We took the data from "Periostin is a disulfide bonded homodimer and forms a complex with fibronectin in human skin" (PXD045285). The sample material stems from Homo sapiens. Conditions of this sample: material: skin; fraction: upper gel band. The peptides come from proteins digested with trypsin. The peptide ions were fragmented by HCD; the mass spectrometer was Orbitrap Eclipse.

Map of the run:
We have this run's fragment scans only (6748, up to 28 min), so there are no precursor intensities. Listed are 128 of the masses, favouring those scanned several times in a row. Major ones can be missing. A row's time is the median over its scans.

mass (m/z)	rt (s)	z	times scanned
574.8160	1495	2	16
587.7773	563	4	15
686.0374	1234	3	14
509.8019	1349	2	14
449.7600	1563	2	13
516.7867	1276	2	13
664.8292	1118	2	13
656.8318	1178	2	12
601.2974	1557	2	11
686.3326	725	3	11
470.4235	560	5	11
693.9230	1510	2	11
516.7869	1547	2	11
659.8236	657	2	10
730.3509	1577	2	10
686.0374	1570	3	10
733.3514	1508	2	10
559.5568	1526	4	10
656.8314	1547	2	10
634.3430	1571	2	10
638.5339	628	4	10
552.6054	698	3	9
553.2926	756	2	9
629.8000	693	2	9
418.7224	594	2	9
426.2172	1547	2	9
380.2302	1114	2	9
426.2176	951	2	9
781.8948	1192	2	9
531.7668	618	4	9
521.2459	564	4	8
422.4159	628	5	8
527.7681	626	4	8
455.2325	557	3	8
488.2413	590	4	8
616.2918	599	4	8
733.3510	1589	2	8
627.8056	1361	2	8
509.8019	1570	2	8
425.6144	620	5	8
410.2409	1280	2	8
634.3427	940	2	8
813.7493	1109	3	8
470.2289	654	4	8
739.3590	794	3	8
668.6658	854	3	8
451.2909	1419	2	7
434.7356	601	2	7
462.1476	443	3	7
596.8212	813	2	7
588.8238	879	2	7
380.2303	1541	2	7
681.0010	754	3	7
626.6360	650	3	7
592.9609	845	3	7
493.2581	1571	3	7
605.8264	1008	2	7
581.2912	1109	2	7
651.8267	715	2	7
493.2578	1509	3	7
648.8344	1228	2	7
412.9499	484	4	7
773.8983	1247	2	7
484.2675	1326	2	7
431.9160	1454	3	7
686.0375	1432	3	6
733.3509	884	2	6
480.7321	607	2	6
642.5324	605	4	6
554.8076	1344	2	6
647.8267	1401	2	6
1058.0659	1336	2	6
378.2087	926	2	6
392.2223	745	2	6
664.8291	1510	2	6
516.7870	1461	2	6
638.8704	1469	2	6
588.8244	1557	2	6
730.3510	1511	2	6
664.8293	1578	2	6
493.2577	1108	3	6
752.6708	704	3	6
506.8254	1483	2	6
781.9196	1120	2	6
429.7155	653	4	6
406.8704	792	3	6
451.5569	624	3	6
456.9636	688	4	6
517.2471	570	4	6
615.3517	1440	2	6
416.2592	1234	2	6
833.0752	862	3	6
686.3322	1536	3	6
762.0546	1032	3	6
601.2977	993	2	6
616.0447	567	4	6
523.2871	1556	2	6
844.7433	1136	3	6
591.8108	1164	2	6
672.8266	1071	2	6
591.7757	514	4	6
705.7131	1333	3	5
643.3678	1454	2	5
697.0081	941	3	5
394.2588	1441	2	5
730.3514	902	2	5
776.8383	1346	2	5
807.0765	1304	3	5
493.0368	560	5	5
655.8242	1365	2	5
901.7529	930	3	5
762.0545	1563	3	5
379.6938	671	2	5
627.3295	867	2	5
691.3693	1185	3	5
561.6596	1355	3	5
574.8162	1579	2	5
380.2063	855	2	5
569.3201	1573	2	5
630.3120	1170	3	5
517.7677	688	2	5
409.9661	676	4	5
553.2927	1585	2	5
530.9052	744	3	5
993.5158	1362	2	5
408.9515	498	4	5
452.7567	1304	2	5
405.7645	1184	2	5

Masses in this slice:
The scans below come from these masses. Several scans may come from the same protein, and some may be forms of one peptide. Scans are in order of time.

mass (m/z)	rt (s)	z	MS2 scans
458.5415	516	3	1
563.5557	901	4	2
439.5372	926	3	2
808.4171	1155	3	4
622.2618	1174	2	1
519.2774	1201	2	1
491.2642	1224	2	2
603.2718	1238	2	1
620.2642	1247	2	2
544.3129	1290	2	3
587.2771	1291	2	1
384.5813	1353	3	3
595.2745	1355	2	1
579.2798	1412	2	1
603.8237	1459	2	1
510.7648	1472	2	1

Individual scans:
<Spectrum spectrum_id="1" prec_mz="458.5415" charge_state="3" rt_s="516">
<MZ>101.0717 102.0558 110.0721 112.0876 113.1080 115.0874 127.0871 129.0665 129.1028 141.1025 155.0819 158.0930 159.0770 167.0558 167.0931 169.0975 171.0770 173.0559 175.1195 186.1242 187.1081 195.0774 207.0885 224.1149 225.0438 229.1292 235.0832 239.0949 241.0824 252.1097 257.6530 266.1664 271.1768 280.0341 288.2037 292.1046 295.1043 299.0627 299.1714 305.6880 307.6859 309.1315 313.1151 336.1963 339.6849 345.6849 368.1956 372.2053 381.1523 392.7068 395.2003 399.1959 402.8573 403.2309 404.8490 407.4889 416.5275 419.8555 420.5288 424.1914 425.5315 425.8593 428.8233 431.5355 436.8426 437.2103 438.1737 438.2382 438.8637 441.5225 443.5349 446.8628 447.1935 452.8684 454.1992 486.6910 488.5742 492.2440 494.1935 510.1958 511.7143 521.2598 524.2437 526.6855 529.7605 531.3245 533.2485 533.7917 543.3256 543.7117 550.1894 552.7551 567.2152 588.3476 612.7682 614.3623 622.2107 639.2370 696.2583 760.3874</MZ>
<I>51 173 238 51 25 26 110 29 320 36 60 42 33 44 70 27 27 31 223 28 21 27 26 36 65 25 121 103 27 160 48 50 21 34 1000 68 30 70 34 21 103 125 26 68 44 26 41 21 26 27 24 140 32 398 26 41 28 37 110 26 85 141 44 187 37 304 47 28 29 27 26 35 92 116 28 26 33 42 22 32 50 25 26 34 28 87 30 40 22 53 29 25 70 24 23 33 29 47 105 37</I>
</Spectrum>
Peptide candidates:
#1 NH(+57.02)EEEM(+15.99)KDLR: tentative, 45%
#2 (+57.02)-NHEEEM(+15.99)KDLR: speculative, 25%
Fragment ions, taking the likeliest candidate:
mz,ion
288.2037,y2
403.2309,y3
437.2103,precursor-CH4SO 3+
110.0721,imm H
175.1195,y1
102.0558,imm E
309.1315,b2
452.8684,precursor-NH3 3+
420.5288,y9 3+
696.2583,b5
307.6859,y5-CH4SO 2+
531.3245,y4
567.2152,b4
292.1046,b2-NH3
543.7117,b8 2+
112.0876,imm R-NH3
266.1664,y4 2+
257.6530,y4-NH3 2+
438.1737,b3
339.6849,y5 2+
158.0930,y1-NH3
614.3623,y5-CH4SO
533.2485,y8 2+
550.1894,b4-NH3
524.2437,y8-H2O 2+
395.2003,y6-H2O 2+
271.1768,y2-NH3

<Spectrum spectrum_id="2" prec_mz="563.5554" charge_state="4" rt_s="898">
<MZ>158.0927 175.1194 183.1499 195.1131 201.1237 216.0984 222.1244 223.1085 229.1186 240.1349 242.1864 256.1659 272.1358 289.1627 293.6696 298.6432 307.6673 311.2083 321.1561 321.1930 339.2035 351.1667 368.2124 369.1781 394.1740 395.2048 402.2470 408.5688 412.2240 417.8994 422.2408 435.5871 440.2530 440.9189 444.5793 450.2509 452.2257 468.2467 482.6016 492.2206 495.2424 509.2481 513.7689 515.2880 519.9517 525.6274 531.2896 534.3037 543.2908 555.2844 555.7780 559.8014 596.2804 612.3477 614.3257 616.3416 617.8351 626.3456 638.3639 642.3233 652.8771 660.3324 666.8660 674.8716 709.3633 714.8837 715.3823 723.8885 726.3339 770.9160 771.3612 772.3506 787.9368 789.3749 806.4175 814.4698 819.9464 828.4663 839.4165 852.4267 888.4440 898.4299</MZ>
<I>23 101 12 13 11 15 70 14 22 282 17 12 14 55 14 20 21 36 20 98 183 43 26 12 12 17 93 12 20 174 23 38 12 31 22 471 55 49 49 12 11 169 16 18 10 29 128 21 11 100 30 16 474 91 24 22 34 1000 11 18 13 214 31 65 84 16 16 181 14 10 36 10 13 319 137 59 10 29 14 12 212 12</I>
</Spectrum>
Peptide candidates:
#1 KREEAPSLRP(+15.99)APPPISGGGYR: fair, 70%
Fragment ions:
mz,ion
626.3456,b11 2+
596.2804,y6
450.2509,b12 3+
417.8994,b11 3+
509.2481,y5
806.4175,y8
175.1194,y1
709.3633,y7
674.8716,b12 2+
452.2257,y4
482.6016,b13 3+
617.8351,b11-NH3 2+
828.4663,b15 2+
614.3257,b5
158.0927,y1-NH3
534.3037,b9 2+
307.6673,b5 2+
298.6432,y6 2+
321.1561,y2-NH3
395.2048,y3
715.3823,b13-NH3 2+ M+1
714.8837,b13-NH3 2+
195.1131,PP internal
492.2206,y5-NH3
543.2908,b4
638.3639,PSLRP(+15.99)A internal
201.1237,SL internal
770.9160,y15 2+
819.9464,b15-NH3 2+

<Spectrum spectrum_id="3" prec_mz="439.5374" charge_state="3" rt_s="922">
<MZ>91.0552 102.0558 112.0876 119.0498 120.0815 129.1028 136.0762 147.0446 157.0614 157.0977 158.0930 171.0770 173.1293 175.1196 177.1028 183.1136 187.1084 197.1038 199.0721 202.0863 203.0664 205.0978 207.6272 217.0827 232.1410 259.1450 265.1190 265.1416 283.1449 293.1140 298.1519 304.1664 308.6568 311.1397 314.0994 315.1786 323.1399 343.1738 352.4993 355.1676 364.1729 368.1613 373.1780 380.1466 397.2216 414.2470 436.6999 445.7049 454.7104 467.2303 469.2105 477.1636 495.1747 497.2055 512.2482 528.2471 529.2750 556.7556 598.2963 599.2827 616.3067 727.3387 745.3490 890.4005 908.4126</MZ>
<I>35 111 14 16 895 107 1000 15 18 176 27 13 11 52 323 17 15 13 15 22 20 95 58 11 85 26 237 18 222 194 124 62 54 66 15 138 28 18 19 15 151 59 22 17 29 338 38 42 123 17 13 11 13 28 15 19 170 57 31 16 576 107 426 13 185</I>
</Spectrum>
Peptide candidates: unidentified

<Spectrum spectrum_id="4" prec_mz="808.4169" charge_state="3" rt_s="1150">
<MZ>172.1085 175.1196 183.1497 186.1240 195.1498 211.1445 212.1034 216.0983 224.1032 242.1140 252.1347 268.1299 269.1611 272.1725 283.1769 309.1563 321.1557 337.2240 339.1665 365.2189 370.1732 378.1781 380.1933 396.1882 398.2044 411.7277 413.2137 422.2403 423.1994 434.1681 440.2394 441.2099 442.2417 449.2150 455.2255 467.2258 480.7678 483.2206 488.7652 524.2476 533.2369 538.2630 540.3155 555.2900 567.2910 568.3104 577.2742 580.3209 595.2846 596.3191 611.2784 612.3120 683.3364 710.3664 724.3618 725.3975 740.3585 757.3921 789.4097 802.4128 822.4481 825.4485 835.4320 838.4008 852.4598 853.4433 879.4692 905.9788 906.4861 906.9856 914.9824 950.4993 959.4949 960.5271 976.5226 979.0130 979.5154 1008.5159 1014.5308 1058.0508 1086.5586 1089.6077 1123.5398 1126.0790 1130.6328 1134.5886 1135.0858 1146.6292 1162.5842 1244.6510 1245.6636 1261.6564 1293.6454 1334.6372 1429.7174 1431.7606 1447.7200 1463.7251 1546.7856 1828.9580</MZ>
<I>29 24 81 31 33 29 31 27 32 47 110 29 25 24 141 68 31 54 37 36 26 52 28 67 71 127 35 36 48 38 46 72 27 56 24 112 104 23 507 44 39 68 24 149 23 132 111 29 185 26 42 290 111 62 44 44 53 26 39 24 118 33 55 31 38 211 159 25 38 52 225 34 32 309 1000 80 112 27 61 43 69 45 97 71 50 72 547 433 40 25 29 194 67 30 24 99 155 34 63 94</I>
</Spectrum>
Peptide candidates: unidentified

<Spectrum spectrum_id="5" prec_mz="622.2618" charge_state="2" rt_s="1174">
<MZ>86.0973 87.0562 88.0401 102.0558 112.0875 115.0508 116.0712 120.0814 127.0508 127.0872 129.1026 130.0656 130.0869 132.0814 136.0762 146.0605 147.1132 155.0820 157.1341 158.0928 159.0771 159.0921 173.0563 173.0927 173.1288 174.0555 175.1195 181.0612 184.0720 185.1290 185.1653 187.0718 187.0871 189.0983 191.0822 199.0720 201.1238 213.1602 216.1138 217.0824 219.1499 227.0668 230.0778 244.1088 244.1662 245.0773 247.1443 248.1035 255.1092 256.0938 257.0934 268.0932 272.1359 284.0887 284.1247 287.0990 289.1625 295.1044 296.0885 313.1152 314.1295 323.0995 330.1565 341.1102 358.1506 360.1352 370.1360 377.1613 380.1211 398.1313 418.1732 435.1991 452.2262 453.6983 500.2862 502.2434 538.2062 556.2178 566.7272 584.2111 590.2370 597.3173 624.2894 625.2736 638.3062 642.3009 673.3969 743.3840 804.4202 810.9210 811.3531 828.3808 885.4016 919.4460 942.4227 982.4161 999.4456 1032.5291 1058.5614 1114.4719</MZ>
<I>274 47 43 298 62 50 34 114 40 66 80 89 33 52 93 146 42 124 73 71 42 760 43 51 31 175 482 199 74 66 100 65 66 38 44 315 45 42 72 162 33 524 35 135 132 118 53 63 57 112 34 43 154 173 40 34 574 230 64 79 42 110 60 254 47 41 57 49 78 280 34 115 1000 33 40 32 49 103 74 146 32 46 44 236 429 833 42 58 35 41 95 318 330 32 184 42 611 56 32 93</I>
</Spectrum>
Peptide candidates:
#1 EDGGGWW(+3.99)YNR: good, 90%
Fragment ions:
mz,ion
452.2262,y3
642.3009,y4
159.0921,imm W
999.4456,y8
289.1625,y2
227.0668,b2-H2O
175.1195,y1
885.4016,y6
828.3808,y5
102.0558,a1
398.1313,b5-H2O
341.1102,b4-H2O
625.2736,y4-NH3
942.4227,y7
284.0887,b3-H2O
217.0824,a2
272.1359,y2-NH3
584.2111,b6-H2O
244.1088,GW internal
245.0773,b2
435.1991,y3-NH3
811.3531,y5-NH3
136.0762,imm Y
1114.4719,y9
216.1138,GW-CO internal
158.0928,y1-NH3
112.0875,imm R-NH3
115.0508,GG internal
377.1613,WW(+3.99) internal
87.0562,imm N
358.1506,GGGW internal
624.2894,y4-H2O
173.0563,DG internal
88.0401,imm D
982.4161,y8-NH3
230.0778,DGG internal
287.0990,DGGG internal

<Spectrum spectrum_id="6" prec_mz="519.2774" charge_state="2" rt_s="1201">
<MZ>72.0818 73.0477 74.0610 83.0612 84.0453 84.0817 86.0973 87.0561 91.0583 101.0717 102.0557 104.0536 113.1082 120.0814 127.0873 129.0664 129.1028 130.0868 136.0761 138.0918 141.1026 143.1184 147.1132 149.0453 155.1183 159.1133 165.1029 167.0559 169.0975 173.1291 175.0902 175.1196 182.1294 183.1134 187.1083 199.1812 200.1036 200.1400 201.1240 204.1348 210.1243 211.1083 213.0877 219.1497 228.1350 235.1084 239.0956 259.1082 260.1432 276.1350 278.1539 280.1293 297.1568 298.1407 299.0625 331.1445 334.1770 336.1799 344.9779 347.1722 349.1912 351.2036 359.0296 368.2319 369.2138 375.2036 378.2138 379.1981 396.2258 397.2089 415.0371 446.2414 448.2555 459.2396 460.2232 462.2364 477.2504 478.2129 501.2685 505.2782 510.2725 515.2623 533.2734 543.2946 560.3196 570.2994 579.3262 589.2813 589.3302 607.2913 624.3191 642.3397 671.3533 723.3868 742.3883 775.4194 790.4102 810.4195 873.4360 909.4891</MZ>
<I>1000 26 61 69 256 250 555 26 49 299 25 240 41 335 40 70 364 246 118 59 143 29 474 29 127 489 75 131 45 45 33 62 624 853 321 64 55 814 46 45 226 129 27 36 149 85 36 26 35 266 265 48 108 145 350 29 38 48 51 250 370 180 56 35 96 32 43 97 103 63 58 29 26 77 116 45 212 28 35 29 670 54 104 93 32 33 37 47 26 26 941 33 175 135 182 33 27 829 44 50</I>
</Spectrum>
Peptide candidates:
#1 QVSVFQAMK: firm, 99%
Fragment ions:
mz,ion
72.0818,imm V
624.3191,y5
810.4195,y7
200.1400,a2
510.2725,precursor-H2O 2+
159.1133,VS-CO internal
147.1132,y1
349.1912,y3
129.1028,y1-H2O
120.0814,imm F
187.1083,VS internal
101.0717,a1
276.1350,FQ internal
278.1539,y2
84.0453,imm Q-NH3
84.0817,imm K-NH3
347.1722,FQA internal
130.0868,y1-NH3
104.0536,imm M
210.1243,b2-H2O
477.2504,y4
742.3883,b7-H2O
671.3533,b6-H2O
228.1350,b2
298.1407,b3-NH3
723.3868,y6
211.1083,b2-NH3
460.2232,y4-NH3
297.1568,b3-H2O
396.2258,b4-H2O
543.2946,b5-H2O
459.2396,y4-H2O
397.2089,b4-NH3
200.1036,QA internal
909.4891,y8
169.0975,VS-H2O internal
462.2364,SVFQ internal
873.4360,b8-H2O
334.1770,SVF internal
260.1432,y2-H2O
375.2036,VFQ internal
446.2414,y8-H2O 2+
331.1445,QAM internal
478.2129,FQAM internal
607.2913,y5-NH3

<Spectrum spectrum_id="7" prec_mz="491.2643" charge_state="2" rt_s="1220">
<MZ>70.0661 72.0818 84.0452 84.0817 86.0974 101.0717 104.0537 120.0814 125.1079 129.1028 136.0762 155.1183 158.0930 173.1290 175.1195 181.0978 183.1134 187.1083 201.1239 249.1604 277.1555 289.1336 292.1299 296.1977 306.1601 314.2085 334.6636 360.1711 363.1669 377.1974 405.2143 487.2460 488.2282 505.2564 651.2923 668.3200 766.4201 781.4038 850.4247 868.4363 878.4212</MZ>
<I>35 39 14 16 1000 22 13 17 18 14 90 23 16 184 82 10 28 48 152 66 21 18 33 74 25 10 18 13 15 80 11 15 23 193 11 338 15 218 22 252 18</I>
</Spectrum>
Peptide candidates:
#1 LSLYQAMR: firm, 99%
Fragment ions:
mz,ion
86.0974,imm L/I
668.3200,y5
868.4363,y7
781.4038,y6
505.2564,y4
173.1290,a2
201.1239,b2
136.0762,imm Y
175.1195,y1
377.1974,y3
296.1977,b3-H2O
249.1604,LY-CO internal
292.1299,YQ internal
183.1134,b2-H2O
306.1601,y2
488.2282,y4-NH3
850.4247,y7-H2O
101.0717,imm Q
277.1555,LY internal
289.1336,y2-NH3
334.6636,y5 2+
158.0930,y1-NH3
487.2460,y4-H2O
363.1669,YQA internal
84.0452,imm Q-NH3
360.1711,y3-NH3
104.0537,imm M
405.2143,LYQ internal
651.2923,y5-NH3
314.2085,b3

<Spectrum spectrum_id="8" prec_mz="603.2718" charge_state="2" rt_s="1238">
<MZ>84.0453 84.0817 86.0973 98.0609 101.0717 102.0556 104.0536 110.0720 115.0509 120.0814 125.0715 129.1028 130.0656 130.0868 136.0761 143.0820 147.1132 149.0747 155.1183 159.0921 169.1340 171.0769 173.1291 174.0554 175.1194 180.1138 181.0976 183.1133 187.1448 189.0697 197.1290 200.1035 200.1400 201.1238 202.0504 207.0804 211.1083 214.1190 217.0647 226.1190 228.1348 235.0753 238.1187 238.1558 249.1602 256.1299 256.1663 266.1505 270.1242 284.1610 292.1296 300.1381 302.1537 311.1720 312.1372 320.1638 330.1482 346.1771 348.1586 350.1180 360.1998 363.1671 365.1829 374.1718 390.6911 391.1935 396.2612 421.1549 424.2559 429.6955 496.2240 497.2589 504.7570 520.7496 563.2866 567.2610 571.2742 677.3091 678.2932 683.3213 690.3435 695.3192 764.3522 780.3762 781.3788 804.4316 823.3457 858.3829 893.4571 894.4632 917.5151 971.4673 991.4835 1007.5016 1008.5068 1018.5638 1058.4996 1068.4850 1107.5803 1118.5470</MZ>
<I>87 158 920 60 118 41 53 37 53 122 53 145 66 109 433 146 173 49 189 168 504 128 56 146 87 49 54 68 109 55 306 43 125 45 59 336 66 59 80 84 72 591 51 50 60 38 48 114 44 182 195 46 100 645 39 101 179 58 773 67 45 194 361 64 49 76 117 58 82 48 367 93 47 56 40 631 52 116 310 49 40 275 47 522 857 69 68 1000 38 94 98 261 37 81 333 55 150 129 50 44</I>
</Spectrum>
Peptide candidates:
#1 M(+15.99)SIYQAMW(+31.99)K: good, 90%
Fragment ions:
mz,ion
858.3829,y6
86.0973,imm L/I
348.1586,b3
567.2610,y4
235.0753,b2
136.0761,imm Y
496.2240,y3
365.1829,y2
207.0804,a2
678.2932,y5-NH3
695.3192,y5
971.4673,y7
292.1296,YQ internal
363.1671,YQA internal
284.1610,b3-CH4SO
330.1482,b3-H2O
147.1132,y1
159.0921,imm W
84.0817,imm K-NH3
1058.4996,y8
129.1028,y1-H2O
171.0769,b2-CH4SO
101.0717,imm Q
130.0868,y1-NH3
320.1638,a3
84.0453,imm Q-NH3
217.0647,b2-H2O
183.1133,SI-H2O internal
823.3457,b7-H2O
350.1180,MW(+31.99) internal
421.1549,AMW(+31.99) internal
173.1291,SI-CO internal
520.7496,y8-H2O 2+
104.0536,imm M
571.2742,precursor-CH4SO 2+
429.6955,y6 2+
201.1238,SI internal
200.1035,QA internal

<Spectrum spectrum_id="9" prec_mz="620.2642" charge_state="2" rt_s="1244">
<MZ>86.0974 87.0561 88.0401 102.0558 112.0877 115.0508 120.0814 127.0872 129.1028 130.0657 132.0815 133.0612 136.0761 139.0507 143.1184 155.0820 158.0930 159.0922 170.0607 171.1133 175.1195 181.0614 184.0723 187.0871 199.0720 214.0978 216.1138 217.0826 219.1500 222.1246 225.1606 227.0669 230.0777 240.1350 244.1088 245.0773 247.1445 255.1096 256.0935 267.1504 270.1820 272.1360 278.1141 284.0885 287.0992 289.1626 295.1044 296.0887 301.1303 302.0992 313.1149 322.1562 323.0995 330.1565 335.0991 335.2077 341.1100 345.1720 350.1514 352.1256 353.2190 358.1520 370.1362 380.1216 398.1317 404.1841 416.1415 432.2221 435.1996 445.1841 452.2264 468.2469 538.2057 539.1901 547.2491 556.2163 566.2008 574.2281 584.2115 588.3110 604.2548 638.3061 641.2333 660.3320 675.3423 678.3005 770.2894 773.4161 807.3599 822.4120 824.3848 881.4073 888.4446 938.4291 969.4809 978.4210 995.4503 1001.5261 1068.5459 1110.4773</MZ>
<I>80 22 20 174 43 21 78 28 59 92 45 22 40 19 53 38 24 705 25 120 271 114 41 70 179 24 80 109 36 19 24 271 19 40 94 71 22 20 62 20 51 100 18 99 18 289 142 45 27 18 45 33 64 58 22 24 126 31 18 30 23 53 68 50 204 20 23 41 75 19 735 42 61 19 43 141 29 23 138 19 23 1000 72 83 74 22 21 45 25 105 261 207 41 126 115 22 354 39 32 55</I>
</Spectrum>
Compared with scan 5, this peptide measures about 4.00 Da lighter. The peaks in common include scan 5's b2, y1, y2 and y3. Moved by the same mass: scan 5's y4 to 638.3061, y5 to 824.3848, y6 to 881.4073, y7 to 938.4291, y8 to 995.4503.
Peptide candidates:
#1 EDGGGWWYNR: firm, 99%
Fragment ions:
mz,ion
638.3061,y4
452.2264,y3
159.0922,imm W
995.4503,y8
289.1626,y2
175.1195,y1
227.0669,b2-H2O
824.3848,y5
881.4073,y6
398.1317,b5-H2O
102.0558,a1
584.2115,b6-H2O
938.4291,y7
341.1100,b4-H2O
217.0826,a2
272.1360,y2-NH3
284.0885,b3-H2O
244.1088,GW internal
216.1138,GW-CO internal
435.1996,y3-NH3
245.0773,b2
1110.4773,y9
358.1520,GGGW internal
112.0877,imm R-NH3
136.0761,imm Y
322.1562,WY-CO internal
301.1303,GGW internal
807.3599,y5-NH3
158.0930,y1-NH3
416.1415,b5
978.4210,y8-NH3
87.0561,imm N
115.0508,GG internal
770.2894,b7-H2O
88.0401,imm D
404.1841,y5-NH3 2+
230.0777,DGG internal
287.0992,DGGG internal
302.0992,b3
278.1141,YN internal
350.1514,WY internal
Probable co-eluting peptide: VAVFFSNTPTR [z=2] - b2 171.1133, b3 270.1820, y5 588.3110, y6 675.3423, y7 822.4120, y8 969.4809, y9 1068.5459

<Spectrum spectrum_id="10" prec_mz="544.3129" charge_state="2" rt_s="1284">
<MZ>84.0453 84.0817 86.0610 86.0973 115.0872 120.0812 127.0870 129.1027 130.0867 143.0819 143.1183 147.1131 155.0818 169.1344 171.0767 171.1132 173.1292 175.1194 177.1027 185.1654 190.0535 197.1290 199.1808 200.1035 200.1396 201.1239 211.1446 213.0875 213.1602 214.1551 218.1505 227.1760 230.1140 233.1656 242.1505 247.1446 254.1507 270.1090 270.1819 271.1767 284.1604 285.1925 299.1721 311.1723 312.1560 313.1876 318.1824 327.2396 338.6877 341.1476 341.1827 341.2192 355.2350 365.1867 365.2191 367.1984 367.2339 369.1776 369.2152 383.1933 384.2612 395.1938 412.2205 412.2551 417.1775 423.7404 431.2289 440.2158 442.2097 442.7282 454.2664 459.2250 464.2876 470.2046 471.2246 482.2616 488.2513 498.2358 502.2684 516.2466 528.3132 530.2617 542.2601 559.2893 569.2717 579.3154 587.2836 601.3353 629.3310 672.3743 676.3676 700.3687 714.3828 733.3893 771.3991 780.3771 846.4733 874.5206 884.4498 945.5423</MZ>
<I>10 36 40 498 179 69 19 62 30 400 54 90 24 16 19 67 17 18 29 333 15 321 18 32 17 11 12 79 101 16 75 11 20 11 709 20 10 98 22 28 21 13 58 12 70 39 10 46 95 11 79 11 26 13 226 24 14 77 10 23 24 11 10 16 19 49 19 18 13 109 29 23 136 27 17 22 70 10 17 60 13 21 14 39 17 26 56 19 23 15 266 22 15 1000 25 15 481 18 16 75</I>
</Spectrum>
Peptide candidates:
#1 AAVIGPDVFAK: firm, 99%
Fragment ions:
mz,ion
733.3893,y7
242.1505,b3
86.0973,imm L/I
846.4733,y8
143.0819,b2
185.1654,VI-CO internal
676.3676,y6
365.2191,y3
115.0872,a2
464.2876,y4
213.1602,VI internal
270.1090,GPD internal
338.6877,y6 2+
147.1131,y1
213.0875,PD internal
369.1776,GPDV internal
218.1505,y2
945.5423,y9
312.1560,PDV internal
120.0812,imm F
171.1132,AV internal
129.1027,y1-H2O
143.1183,AV-CO internal
423.7404,y8 2+
327.2396,a4
84.0817,imm K-NH3
130.0867,y1-NH3
579.3154,y5
355.2350,b4
367.1984,y7 2+
155.0818,GP internal
384.2612,a5
459.2250,PDVF internal
383.1933,IGPD internal
270.1819,VIG internal
530.2617,PDVFA internal
247.1446,VF internal
127.0870,GP-CO internal
200.1396,y2-H2O
214.1551,a3
412.2551,b5
367.2339,VIGP internal
201.1239,y2-NH3
341.2192,AVIG internal
318.1824,VFA internal

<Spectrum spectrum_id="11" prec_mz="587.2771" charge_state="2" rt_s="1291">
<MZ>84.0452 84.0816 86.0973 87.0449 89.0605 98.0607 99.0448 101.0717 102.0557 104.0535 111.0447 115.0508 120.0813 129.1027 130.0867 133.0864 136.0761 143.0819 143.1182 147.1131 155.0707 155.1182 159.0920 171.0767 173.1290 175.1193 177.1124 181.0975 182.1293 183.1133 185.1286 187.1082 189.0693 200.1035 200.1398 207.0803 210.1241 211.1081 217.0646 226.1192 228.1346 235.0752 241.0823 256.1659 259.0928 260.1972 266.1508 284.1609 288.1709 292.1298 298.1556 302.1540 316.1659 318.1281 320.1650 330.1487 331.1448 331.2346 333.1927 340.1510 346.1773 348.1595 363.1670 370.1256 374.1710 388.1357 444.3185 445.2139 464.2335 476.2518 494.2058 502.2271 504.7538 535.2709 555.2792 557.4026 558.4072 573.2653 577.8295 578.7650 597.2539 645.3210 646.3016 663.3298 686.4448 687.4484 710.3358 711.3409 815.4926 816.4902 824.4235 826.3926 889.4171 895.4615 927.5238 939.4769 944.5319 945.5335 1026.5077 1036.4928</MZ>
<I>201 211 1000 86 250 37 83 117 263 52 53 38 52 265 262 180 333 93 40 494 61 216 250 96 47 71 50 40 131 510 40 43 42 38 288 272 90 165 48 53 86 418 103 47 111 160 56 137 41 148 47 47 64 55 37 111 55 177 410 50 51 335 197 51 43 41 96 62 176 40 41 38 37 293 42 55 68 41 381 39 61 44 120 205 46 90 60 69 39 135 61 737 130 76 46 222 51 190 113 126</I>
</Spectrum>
Against scan 8, the neutral mass is about 31.99 Da lighter. The peaks in common include that scan's b2, b3 and y1. Moved by the same mass: that scan's y2 to 333.1927, y3 to 464.2335, y4 to 535.2709, y5 to 663.3298, y6 to 826.3926.
Peptide candidates:
#1 M(+15.99)SIYQAMWK: firm, 99%
Fragment ions:
mz,ion
86.0973,imm L/I
826.3926,y6
147.1131,y1
235.0752,b2
333.1927,y2
348.1595,b3
136.0761,imm Y
535.2709,y4
207.0803,a2
129.1027,y1-H2O
130.0867,y1-NH3
159.0920,imm W
939.4769,y7
84.0816,imm K-NH3
663.3298,y5
84.0452,imm Q-NH3
363.1670,YQA internal
464.2335,y3
292.1298,YQ internal
284.1609,b3-CH4SO
646.3016,y5-NH3
101.0717,imm Q
1026.5077,y8
330.1487,b3-H2O
171.0767,b2-CH4SO
316.1659,y2-NH3
331.1448,QAM internal
318.1281,MW internal
104.0535,imm M
217.0646,b2-H2O
555.2792,precursor-CH4SO 2+
494.2058,YQAM internal
476.2518,IYQA internal
578.7650,precursor-NH3 2+
200.1035,QA internal
320.1650,a3
504.7538,y8-H2O 2+

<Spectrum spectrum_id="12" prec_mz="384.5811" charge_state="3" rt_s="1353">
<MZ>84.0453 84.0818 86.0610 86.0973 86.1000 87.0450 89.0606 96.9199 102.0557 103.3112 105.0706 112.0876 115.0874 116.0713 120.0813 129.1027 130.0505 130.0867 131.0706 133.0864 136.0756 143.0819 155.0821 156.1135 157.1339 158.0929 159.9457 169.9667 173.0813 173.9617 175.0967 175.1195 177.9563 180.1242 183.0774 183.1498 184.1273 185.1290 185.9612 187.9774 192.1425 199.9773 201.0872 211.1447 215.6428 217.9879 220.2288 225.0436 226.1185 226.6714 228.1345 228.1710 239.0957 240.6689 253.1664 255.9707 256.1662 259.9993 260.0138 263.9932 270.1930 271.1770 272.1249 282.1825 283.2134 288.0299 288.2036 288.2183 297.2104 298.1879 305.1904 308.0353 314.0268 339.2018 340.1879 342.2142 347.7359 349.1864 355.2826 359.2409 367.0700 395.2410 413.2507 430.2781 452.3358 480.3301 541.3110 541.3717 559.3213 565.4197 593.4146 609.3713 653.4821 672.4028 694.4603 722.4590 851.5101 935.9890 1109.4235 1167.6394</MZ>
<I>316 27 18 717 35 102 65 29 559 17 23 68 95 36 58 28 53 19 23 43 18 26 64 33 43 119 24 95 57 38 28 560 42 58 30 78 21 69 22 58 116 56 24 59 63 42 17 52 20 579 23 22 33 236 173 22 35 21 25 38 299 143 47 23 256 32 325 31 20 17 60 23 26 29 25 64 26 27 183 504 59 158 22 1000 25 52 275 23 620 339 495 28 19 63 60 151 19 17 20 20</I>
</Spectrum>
Peptide candidates:
#1 LRLPLEAALR: firm, 99%
Fragment ions:
mz,ion
430.2781,y4
86.0973,imm L/I
559.3213,y5
175.1195,y1
102.0557,imm E
359.2409,y3
593.4146,b5
565.4197,a5
288.2036,y2
84.0453,imm E-H2O
270.1930,b2
541.3110,y5-H2O
240.6689,b4 2+
355.2826,a3
253.1664,b2-NH3
722.4590,b6
271.1770,y2-NH3
158.0929,y1-NH3
192.1425,b3 2+
115.0874,AA-CO internal
183.1498,LP-CO internal
185.1290,AL internal
112.0876,imm R-NH3
342.2142,y3-NH3
672.4028,y6
215.6428,y4 2+
694.4603,a6
211.1447,LP internal
180.1242,y3 2+
480.3301,b4
272.1249,EAA internal
157.1339,AL-CO internal
256.1662,AAL internal
183.0774,EA-H2O internal
143.0819,AA internal
452.3358,a4
340.1879,PLE internal
201.0872,EA internal
413.2507,y4-NH3
297.2104,b5 2+

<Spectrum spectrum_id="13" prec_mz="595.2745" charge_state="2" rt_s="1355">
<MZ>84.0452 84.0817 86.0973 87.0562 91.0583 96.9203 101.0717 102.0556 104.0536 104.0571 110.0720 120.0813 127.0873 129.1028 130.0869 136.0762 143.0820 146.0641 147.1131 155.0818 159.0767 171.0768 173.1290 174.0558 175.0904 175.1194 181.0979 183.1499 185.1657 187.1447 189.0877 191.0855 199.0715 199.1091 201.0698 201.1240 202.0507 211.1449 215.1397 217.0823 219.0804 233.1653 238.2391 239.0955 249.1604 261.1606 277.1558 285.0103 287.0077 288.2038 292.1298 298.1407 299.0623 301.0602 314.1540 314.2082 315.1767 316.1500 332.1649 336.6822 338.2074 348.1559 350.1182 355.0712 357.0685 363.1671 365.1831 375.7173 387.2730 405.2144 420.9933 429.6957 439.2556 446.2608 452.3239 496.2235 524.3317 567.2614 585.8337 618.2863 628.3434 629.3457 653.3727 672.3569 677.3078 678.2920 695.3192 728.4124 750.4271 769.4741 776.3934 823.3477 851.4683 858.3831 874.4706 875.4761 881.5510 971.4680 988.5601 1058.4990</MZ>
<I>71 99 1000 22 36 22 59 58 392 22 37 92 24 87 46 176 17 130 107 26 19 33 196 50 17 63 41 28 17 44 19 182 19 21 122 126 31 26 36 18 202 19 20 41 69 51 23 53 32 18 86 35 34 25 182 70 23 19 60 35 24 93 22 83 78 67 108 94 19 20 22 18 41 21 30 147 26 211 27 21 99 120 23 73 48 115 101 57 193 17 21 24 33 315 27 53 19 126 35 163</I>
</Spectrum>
Compared with scan 8, this peptide measures about 15.99 Da lighter. Shared peaks include scan 8's y2, y3, y4, y5, y6, y6 2+, y7 and y8. Shifted by that mass: that scan's b2 to 219.0804, b3 to 332.1649.
Peptide candidates:
#1 MSIYQAMW(+31.99)K: good, 90%
Fragment ions:
mz,ion
86.0973,imm L/I
104.0536,imm M
858.3831,y6
567.2614,y4
219.0804,b2
173.1290,SI-CO internal
191.0855,a2
314.1540,b3-H2O
136.0762,imm Y
1058.4990,y8
496.2235,y3
201.1240,SI internal
971.4680,y7
201.0698,b2-H2O
678.2920,y5-NH3
365.1831,y2
147.1131,y1
695.3192,y5
84.0817,imm K-NH3
129.1028,y1-H2O
292.1298,YQ internal
84.0452,imm Q-NH3
249.1604,IY-CO internal
363.1671,YQA internal
332.1649,b3
101.0717,imm Q
130.0869,y1-NH3
277.1558,IY internal
350.1182,MW(+31.99) internal
405.2144,IYQ internal
429.6957,y6 2+

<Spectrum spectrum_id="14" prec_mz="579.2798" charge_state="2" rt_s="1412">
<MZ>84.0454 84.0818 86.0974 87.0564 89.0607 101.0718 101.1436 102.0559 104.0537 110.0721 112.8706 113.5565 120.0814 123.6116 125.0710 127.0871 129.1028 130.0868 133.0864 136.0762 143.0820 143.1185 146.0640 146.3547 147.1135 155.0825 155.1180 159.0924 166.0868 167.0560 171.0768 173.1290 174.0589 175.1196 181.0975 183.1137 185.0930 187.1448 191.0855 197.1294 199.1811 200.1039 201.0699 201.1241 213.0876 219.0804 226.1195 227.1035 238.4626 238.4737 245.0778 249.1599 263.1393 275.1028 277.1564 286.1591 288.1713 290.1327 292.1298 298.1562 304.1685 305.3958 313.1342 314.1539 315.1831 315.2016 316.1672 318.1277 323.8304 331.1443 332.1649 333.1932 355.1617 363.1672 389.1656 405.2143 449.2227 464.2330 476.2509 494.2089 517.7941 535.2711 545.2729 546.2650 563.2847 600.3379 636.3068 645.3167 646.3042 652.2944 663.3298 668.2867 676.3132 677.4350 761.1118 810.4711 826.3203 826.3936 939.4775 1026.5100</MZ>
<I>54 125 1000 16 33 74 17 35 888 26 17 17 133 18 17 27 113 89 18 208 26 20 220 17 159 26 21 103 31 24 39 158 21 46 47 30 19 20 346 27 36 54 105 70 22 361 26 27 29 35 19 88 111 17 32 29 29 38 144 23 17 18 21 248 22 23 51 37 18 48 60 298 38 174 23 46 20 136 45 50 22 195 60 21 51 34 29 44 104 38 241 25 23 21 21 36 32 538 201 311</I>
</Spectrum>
Compared with scan 11, the neutral mass is about 15.99 Da lighter. The peaks in common include that scan's y1, y2, y3, y4, y5, y6, y7 and y8. Moved by the same mass: that scan's b2 to 219.0804, b3 to 332.1649.
Peptide candidates:
#1 MSIYQAMWK: firm, 99%
Fragment ions:
mz,ion
86.0974,imm L/I
104.0537,imm M
826.3936,y6
219.0804,b2
191.0855,a2
1026.5100,y8
333.1932,y2
314.1539,b3-H2O
663.3298,y5
136.0762,imm Y
939.4775,y7
535.2711,y4
363.1672,YQA internal
147.1135,y1
173.1290,SI-CO internal
292.1298,YQ internal
464.2330,y3
84.0818,imm K-NH3
129.1028,y1-H2O
201.0699,b2-H2O
646.3042,y5-NH3
159.0924,imm W
130.0868,y1-NH3
249.1599,IY-CO internal
101.0718,imm Q
201.1241,SI internal
332.1649,b3
200.1039,QA internal
84.0454,imm Q-NH3
316.1672,y2-NH3
494.2089,YQAM internal
331.1443,QAM internal
405.2143,IYQ internal
476.2509,IYQA internal
290.1327,MW-CO internal
318.1277,MW internal
277.1564,IY internal
183.1137,SI-H2O internal
676.3132,b6-H2O
389.1656,AMW internal
315.1831,y2-H2O
304.1685,a3

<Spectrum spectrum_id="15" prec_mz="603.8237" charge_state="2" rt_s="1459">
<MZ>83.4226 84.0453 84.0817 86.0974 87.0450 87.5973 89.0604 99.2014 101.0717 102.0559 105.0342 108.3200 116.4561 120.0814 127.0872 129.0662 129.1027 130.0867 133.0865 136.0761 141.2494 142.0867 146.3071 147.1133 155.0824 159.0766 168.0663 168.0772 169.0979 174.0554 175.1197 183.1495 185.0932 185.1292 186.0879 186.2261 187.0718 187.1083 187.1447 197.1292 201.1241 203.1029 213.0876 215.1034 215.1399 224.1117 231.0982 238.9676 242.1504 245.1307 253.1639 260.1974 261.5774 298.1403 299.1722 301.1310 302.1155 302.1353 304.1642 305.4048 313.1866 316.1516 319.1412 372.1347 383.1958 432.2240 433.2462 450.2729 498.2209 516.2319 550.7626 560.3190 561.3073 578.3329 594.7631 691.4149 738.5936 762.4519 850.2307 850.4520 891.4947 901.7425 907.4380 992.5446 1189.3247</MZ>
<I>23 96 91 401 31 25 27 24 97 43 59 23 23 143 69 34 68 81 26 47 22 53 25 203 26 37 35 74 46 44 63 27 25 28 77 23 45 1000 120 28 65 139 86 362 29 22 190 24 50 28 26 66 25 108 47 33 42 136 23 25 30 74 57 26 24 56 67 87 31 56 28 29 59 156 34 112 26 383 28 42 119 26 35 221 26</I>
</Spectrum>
Peptide candidates:
#1 DVTEAIQW(+3.99)IK: good, 90%
Fragment ions:
mz,ion
187.1083,a2
86.0974,imm L/I
762.4519,y6
215.1034,b2
992.5446,y8
147.1133,y1
231.0982,TE internal
578.3329,y4
203.1029,TE-CO internal
302.1353,TEA internal
891.4947,y7
691.4149,y5
298.1403,b3-H2O
101.0717,imm Q
84.0453,imm E-H2O
84.0817,imm K-NH3
450.2729,y3
213.0876,TE-H2O internal
130.0867,y1-NH3
316.1516,b3
129.1027,y1-H2O
433.2462,y3-NH3
260.1974,y2
201.1241,VT internal
561.3073,y4-NH3
319.1412,QW(+3.99) internal
432.2240,IQW(+3.99) internal
516.2319,b5
242.1504,IQ internal
102.0559,imm E
498.2209,b5-H2O
313.1866,AIQ internal
560.3190,y4-H2O
185.1292,AI internal
304.1642,W(+3.99)I internal

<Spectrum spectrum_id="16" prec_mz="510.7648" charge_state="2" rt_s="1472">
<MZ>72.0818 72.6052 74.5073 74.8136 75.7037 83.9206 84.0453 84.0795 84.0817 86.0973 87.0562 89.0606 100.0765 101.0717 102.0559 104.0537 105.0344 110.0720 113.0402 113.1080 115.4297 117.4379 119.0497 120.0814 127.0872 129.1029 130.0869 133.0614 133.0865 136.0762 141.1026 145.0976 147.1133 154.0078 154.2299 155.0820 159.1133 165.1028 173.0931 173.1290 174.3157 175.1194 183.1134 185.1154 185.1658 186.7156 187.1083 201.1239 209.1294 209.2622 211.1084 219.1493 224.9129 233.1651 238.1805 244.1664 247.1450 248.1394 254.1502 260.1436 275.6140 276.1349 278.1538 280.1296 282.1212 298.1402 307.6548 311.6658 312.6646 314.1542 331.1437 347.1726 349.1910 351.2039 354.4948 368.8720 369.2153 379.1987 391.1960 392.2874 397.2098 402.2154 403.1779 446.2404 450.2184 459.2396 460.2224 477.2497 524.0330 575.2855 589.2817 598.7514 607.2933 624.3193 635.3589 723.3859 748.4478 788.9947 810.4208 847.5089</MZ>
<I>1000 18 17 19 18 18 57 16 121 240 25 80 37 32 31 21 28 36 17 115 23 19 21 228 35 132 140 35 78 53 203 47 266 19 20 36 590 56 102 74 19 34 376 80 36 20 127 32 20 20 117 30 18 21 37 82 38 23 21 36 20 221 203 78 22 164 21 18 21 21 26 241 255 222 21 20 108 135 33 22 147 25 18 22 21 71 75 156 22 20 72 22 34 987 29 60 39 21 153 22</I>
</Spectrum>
Relative to scan 6, the neutral mass is about 17.03 Da lighter. Shared peaks include that scan's y1, y2, y3, y4, y5, y6 and y7. Shifted by that mass: that scan's b2 to 211.1084.
Peptide candidates:
#1 (-17.03)-QVSVFQAMK: firm, 99%
Fragment ions:
mz,ion
72.0818,imm V
624.3193,y5
159.1133,VS-CO internal
183.1134,a2
147.1133,y1
349.1910,y3
347.1726,FQA internal
120.0814,imm F
276.1349,FQ internal
278.1538,y2
298.1402,b3
477.2497,y4
810.4208,y7
397.2098,b4
130.0869,y1-NH3
379.1987,b4-H2O
129.1029,y1-H2O
187.1083,VS internal
84.0817,imm K-NH3
211.1084,b2
369.2153,a4
280.1296,b3-H2O
460.2224,y4-NH3
459.2396,y4-H2O
723.3859,y6
84.0453,a1
247.1450,VF internal
260.1436,y2-H2O
607.2933,y5-NH3
101.0717,imm Q
219.1493,VF-CO internal
331.1437,QAM internal
248.1394,FQ-CO internal
446.2404,y8-H2O 2+
104.0537,imm M
312.6646,y5 2+

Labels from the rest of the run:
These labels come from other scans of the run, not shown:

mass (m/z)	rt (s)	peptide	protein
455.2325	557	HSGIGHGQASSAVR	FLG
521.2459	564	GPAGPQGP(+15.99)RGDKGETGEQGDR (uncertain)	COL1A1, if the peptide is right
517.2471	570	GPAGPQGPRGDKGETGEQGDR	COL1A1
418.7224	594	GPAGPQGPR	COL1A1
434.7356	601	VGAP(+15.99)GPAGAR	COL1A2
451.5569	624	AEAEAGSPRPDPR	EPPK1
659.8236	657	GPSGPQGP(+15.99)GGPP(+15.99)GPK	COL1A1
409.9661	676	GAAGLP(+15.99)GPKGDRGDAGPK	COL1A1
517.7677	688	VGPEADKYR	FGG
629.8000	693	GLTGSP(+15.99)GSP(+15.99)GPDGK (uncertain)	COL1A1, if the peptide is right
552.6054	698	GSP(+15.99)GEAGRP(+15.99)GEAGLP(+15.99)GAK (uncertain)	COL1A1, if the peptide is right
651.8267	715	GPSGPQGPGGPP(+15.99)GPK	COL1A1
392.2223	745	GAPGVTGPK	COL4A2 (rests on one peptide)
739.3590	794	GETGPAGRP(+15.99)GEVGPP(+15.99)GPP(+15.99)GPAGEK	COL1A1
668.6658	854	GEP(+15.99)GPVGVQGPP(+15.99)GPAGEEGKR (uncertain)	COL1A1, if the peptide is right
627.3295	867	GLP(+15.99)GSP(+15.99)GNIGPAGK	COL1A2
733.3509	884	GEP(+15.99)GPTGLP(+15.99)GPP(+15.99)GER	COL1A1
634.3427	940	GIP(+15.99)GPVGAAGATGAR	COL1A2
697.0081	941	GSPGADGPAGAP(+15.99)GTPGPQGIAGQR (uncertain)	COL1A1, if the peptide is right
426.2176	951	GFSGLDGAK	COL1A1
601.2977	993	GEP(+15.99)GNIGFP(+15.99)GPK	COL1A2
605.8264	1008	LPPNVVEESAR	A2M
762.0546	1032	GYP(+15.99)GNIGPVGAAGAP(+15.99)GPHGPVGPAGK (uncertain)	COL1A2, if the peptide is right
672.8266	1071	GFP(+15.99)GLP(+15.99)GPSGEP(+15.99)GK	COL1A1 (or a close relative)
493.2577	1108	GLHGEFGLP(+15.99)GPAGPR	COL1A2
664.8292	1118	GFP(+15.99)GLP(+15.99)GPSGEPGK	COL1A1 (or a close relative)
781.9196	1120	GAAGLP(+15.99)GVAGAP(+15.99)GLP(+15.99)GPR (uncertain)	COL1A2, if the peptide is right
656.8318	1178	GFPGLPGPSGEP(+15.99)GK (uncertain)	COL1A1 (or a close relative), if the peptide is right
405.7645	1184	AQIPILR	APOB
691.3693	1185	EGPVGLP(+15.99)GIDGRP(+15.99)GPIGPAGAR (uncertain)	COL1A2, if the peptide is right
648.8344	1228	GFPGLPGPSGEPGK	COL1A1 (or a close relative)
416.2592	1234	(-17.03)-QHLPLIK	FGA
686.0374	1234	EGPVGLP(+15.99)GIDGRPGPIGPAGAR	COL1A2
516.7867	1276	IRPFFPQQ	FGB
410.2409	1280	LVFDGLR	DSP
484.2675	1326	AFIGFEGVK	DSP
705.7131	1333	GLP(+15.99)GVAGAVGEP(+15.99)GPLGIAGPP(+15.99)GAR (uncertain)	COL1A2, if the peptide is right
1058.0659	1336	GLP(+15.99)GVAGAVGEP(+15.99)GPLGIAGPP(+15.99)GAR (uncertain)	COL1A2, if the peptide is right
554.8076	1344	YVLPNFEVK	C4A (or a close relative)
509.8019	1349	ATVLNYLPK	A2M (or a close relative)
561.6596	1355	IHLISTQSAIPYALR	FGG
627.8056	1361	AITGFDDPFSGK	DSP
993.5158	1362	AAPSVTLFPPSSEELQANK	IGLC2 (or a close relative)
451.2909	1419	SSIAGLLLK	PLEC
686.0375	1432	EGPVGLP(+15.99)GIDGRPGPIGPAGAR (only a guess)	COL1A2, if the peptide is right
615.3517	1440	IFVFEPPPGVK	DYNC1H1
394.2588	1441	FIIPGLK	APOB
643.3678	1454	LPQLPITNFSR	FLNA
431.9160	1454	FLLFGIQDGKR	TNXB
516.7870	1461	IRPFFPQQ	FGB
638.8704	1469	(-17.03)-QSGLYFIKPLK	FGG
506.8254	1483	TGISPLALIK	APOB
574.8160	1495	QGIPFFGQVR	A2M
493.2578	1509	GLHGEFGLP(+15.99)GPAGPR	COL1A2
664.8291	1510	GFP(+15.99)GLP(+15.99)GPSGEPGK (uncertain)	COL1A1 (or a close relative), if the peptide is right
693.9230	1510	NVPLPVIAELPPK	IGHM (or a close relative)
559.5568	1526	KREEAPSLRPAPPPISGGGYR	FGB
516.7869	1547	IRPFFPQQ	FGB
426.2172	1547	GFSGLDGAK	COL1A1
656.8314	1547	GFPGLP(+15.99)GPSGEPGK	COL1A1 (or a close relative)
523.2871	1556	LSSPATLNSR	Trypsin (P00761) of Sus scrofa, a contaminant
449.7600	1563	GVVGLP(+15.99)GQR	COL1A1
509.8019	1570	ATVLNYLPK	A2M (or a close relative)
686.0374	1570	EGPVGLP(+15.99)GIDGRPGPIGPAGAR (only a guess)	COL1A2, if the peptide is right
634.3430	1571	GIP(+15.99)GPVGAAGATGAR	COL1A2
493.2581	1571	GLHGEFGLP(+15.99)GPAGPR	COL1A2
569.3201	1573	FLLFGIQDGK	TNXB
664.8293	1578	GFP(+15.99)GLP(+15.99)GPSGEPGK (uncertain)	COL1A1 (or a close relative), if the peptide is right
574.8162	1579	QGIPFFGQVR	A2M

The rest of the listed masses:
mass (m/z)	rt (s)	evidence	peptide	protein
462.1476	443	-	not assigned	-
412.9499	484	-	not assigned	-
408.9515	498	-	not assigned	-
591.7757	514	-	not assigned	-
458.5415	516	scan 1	NH(+57.02)EEEM(+15.99)KDLR (only a guess)	KRT10 (or a close relative), if the peptide is right
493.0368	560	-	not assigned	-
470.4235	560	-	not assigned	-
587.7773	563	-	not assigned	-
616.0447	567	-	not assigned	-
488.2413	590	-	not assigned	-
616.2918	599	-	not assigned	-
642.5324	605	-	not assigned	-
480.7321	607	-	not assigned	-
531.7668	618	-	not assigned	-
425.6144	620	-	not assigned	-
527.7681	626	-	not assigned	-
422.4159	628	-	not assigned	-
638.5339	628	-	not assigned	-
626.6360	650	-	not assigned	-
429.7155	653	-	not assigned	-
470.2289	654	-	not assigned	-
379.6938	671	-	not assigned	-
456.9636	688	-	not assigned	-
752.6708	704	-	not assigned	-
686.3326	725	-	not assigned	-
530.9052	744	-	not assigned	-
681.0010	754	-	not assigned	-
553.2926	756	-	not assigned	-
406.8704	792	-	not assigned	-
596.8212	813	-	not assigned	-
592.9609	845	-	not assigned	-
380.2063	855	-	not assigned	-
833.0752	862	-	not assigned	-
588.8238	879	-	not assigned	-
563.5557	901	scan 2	KREEAPSLRP(+15.99)APPPISGGGYR (uncertain)	FGB, if the peptide is right
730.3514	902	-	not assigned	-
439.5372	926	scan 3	not assigned	-
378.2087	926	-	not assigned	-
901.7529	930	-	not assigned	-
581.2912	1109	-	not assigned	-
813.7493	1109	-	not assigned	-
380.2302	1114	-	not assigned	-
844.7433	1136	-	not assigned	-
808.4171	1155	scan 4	not assigned	-
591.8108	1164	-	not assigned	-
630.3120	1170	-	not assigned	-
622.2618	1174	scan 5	EDGGGWW(+3.99)YNR	FGB
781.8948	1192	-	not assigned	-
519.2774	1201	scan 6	QVSVFQAMK	EPPK1
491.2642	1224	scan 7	LSLYQAMR	EPPK1
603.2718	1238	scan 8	M(+15.99)SIYQAMW(+31.99)K	EPPK1
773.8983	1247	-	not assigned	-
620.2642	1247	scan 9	EDGGGWWYNR	FGB
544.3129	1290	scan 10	AAVIGPDVFAK	EPPK1
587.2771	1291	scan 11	M(+15.99)SIYQAMWK	EPPK1
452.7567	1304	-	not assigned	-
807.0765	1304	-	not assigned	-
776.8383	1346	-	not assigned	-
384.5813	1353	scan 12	LRLPLEAALR	EPPK1
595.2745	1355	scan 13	MSIYQAMW(+31.99)K	EPPK1
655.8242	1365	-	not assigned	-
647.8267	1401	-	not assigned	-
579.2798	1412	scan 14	MSIYQAMWK	EPPK1
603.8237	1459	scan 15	DVTEAIQW(+3.99)IK	SPTA1
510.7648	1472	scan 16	(-17.03)-QVSVFQAMK	EPPK1
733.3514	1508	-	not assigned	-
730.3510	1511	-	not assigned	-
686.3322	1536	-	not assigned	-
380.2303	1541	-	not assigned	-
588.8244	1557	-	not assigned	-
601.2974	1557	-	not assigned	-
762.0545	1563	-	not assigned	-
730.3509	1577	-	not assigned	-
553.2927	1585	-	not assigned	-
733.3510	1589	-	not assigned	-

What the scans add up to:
- Scans 6, 7, 8, 10, 11, 12, 13, 14 and 16: 5 peptides of Epiplakin (EPPK1, P58107). These scans cover residues 411-420, 670-680, 944-951, 1019-1027 and 2243-2251 of its 5088 residues.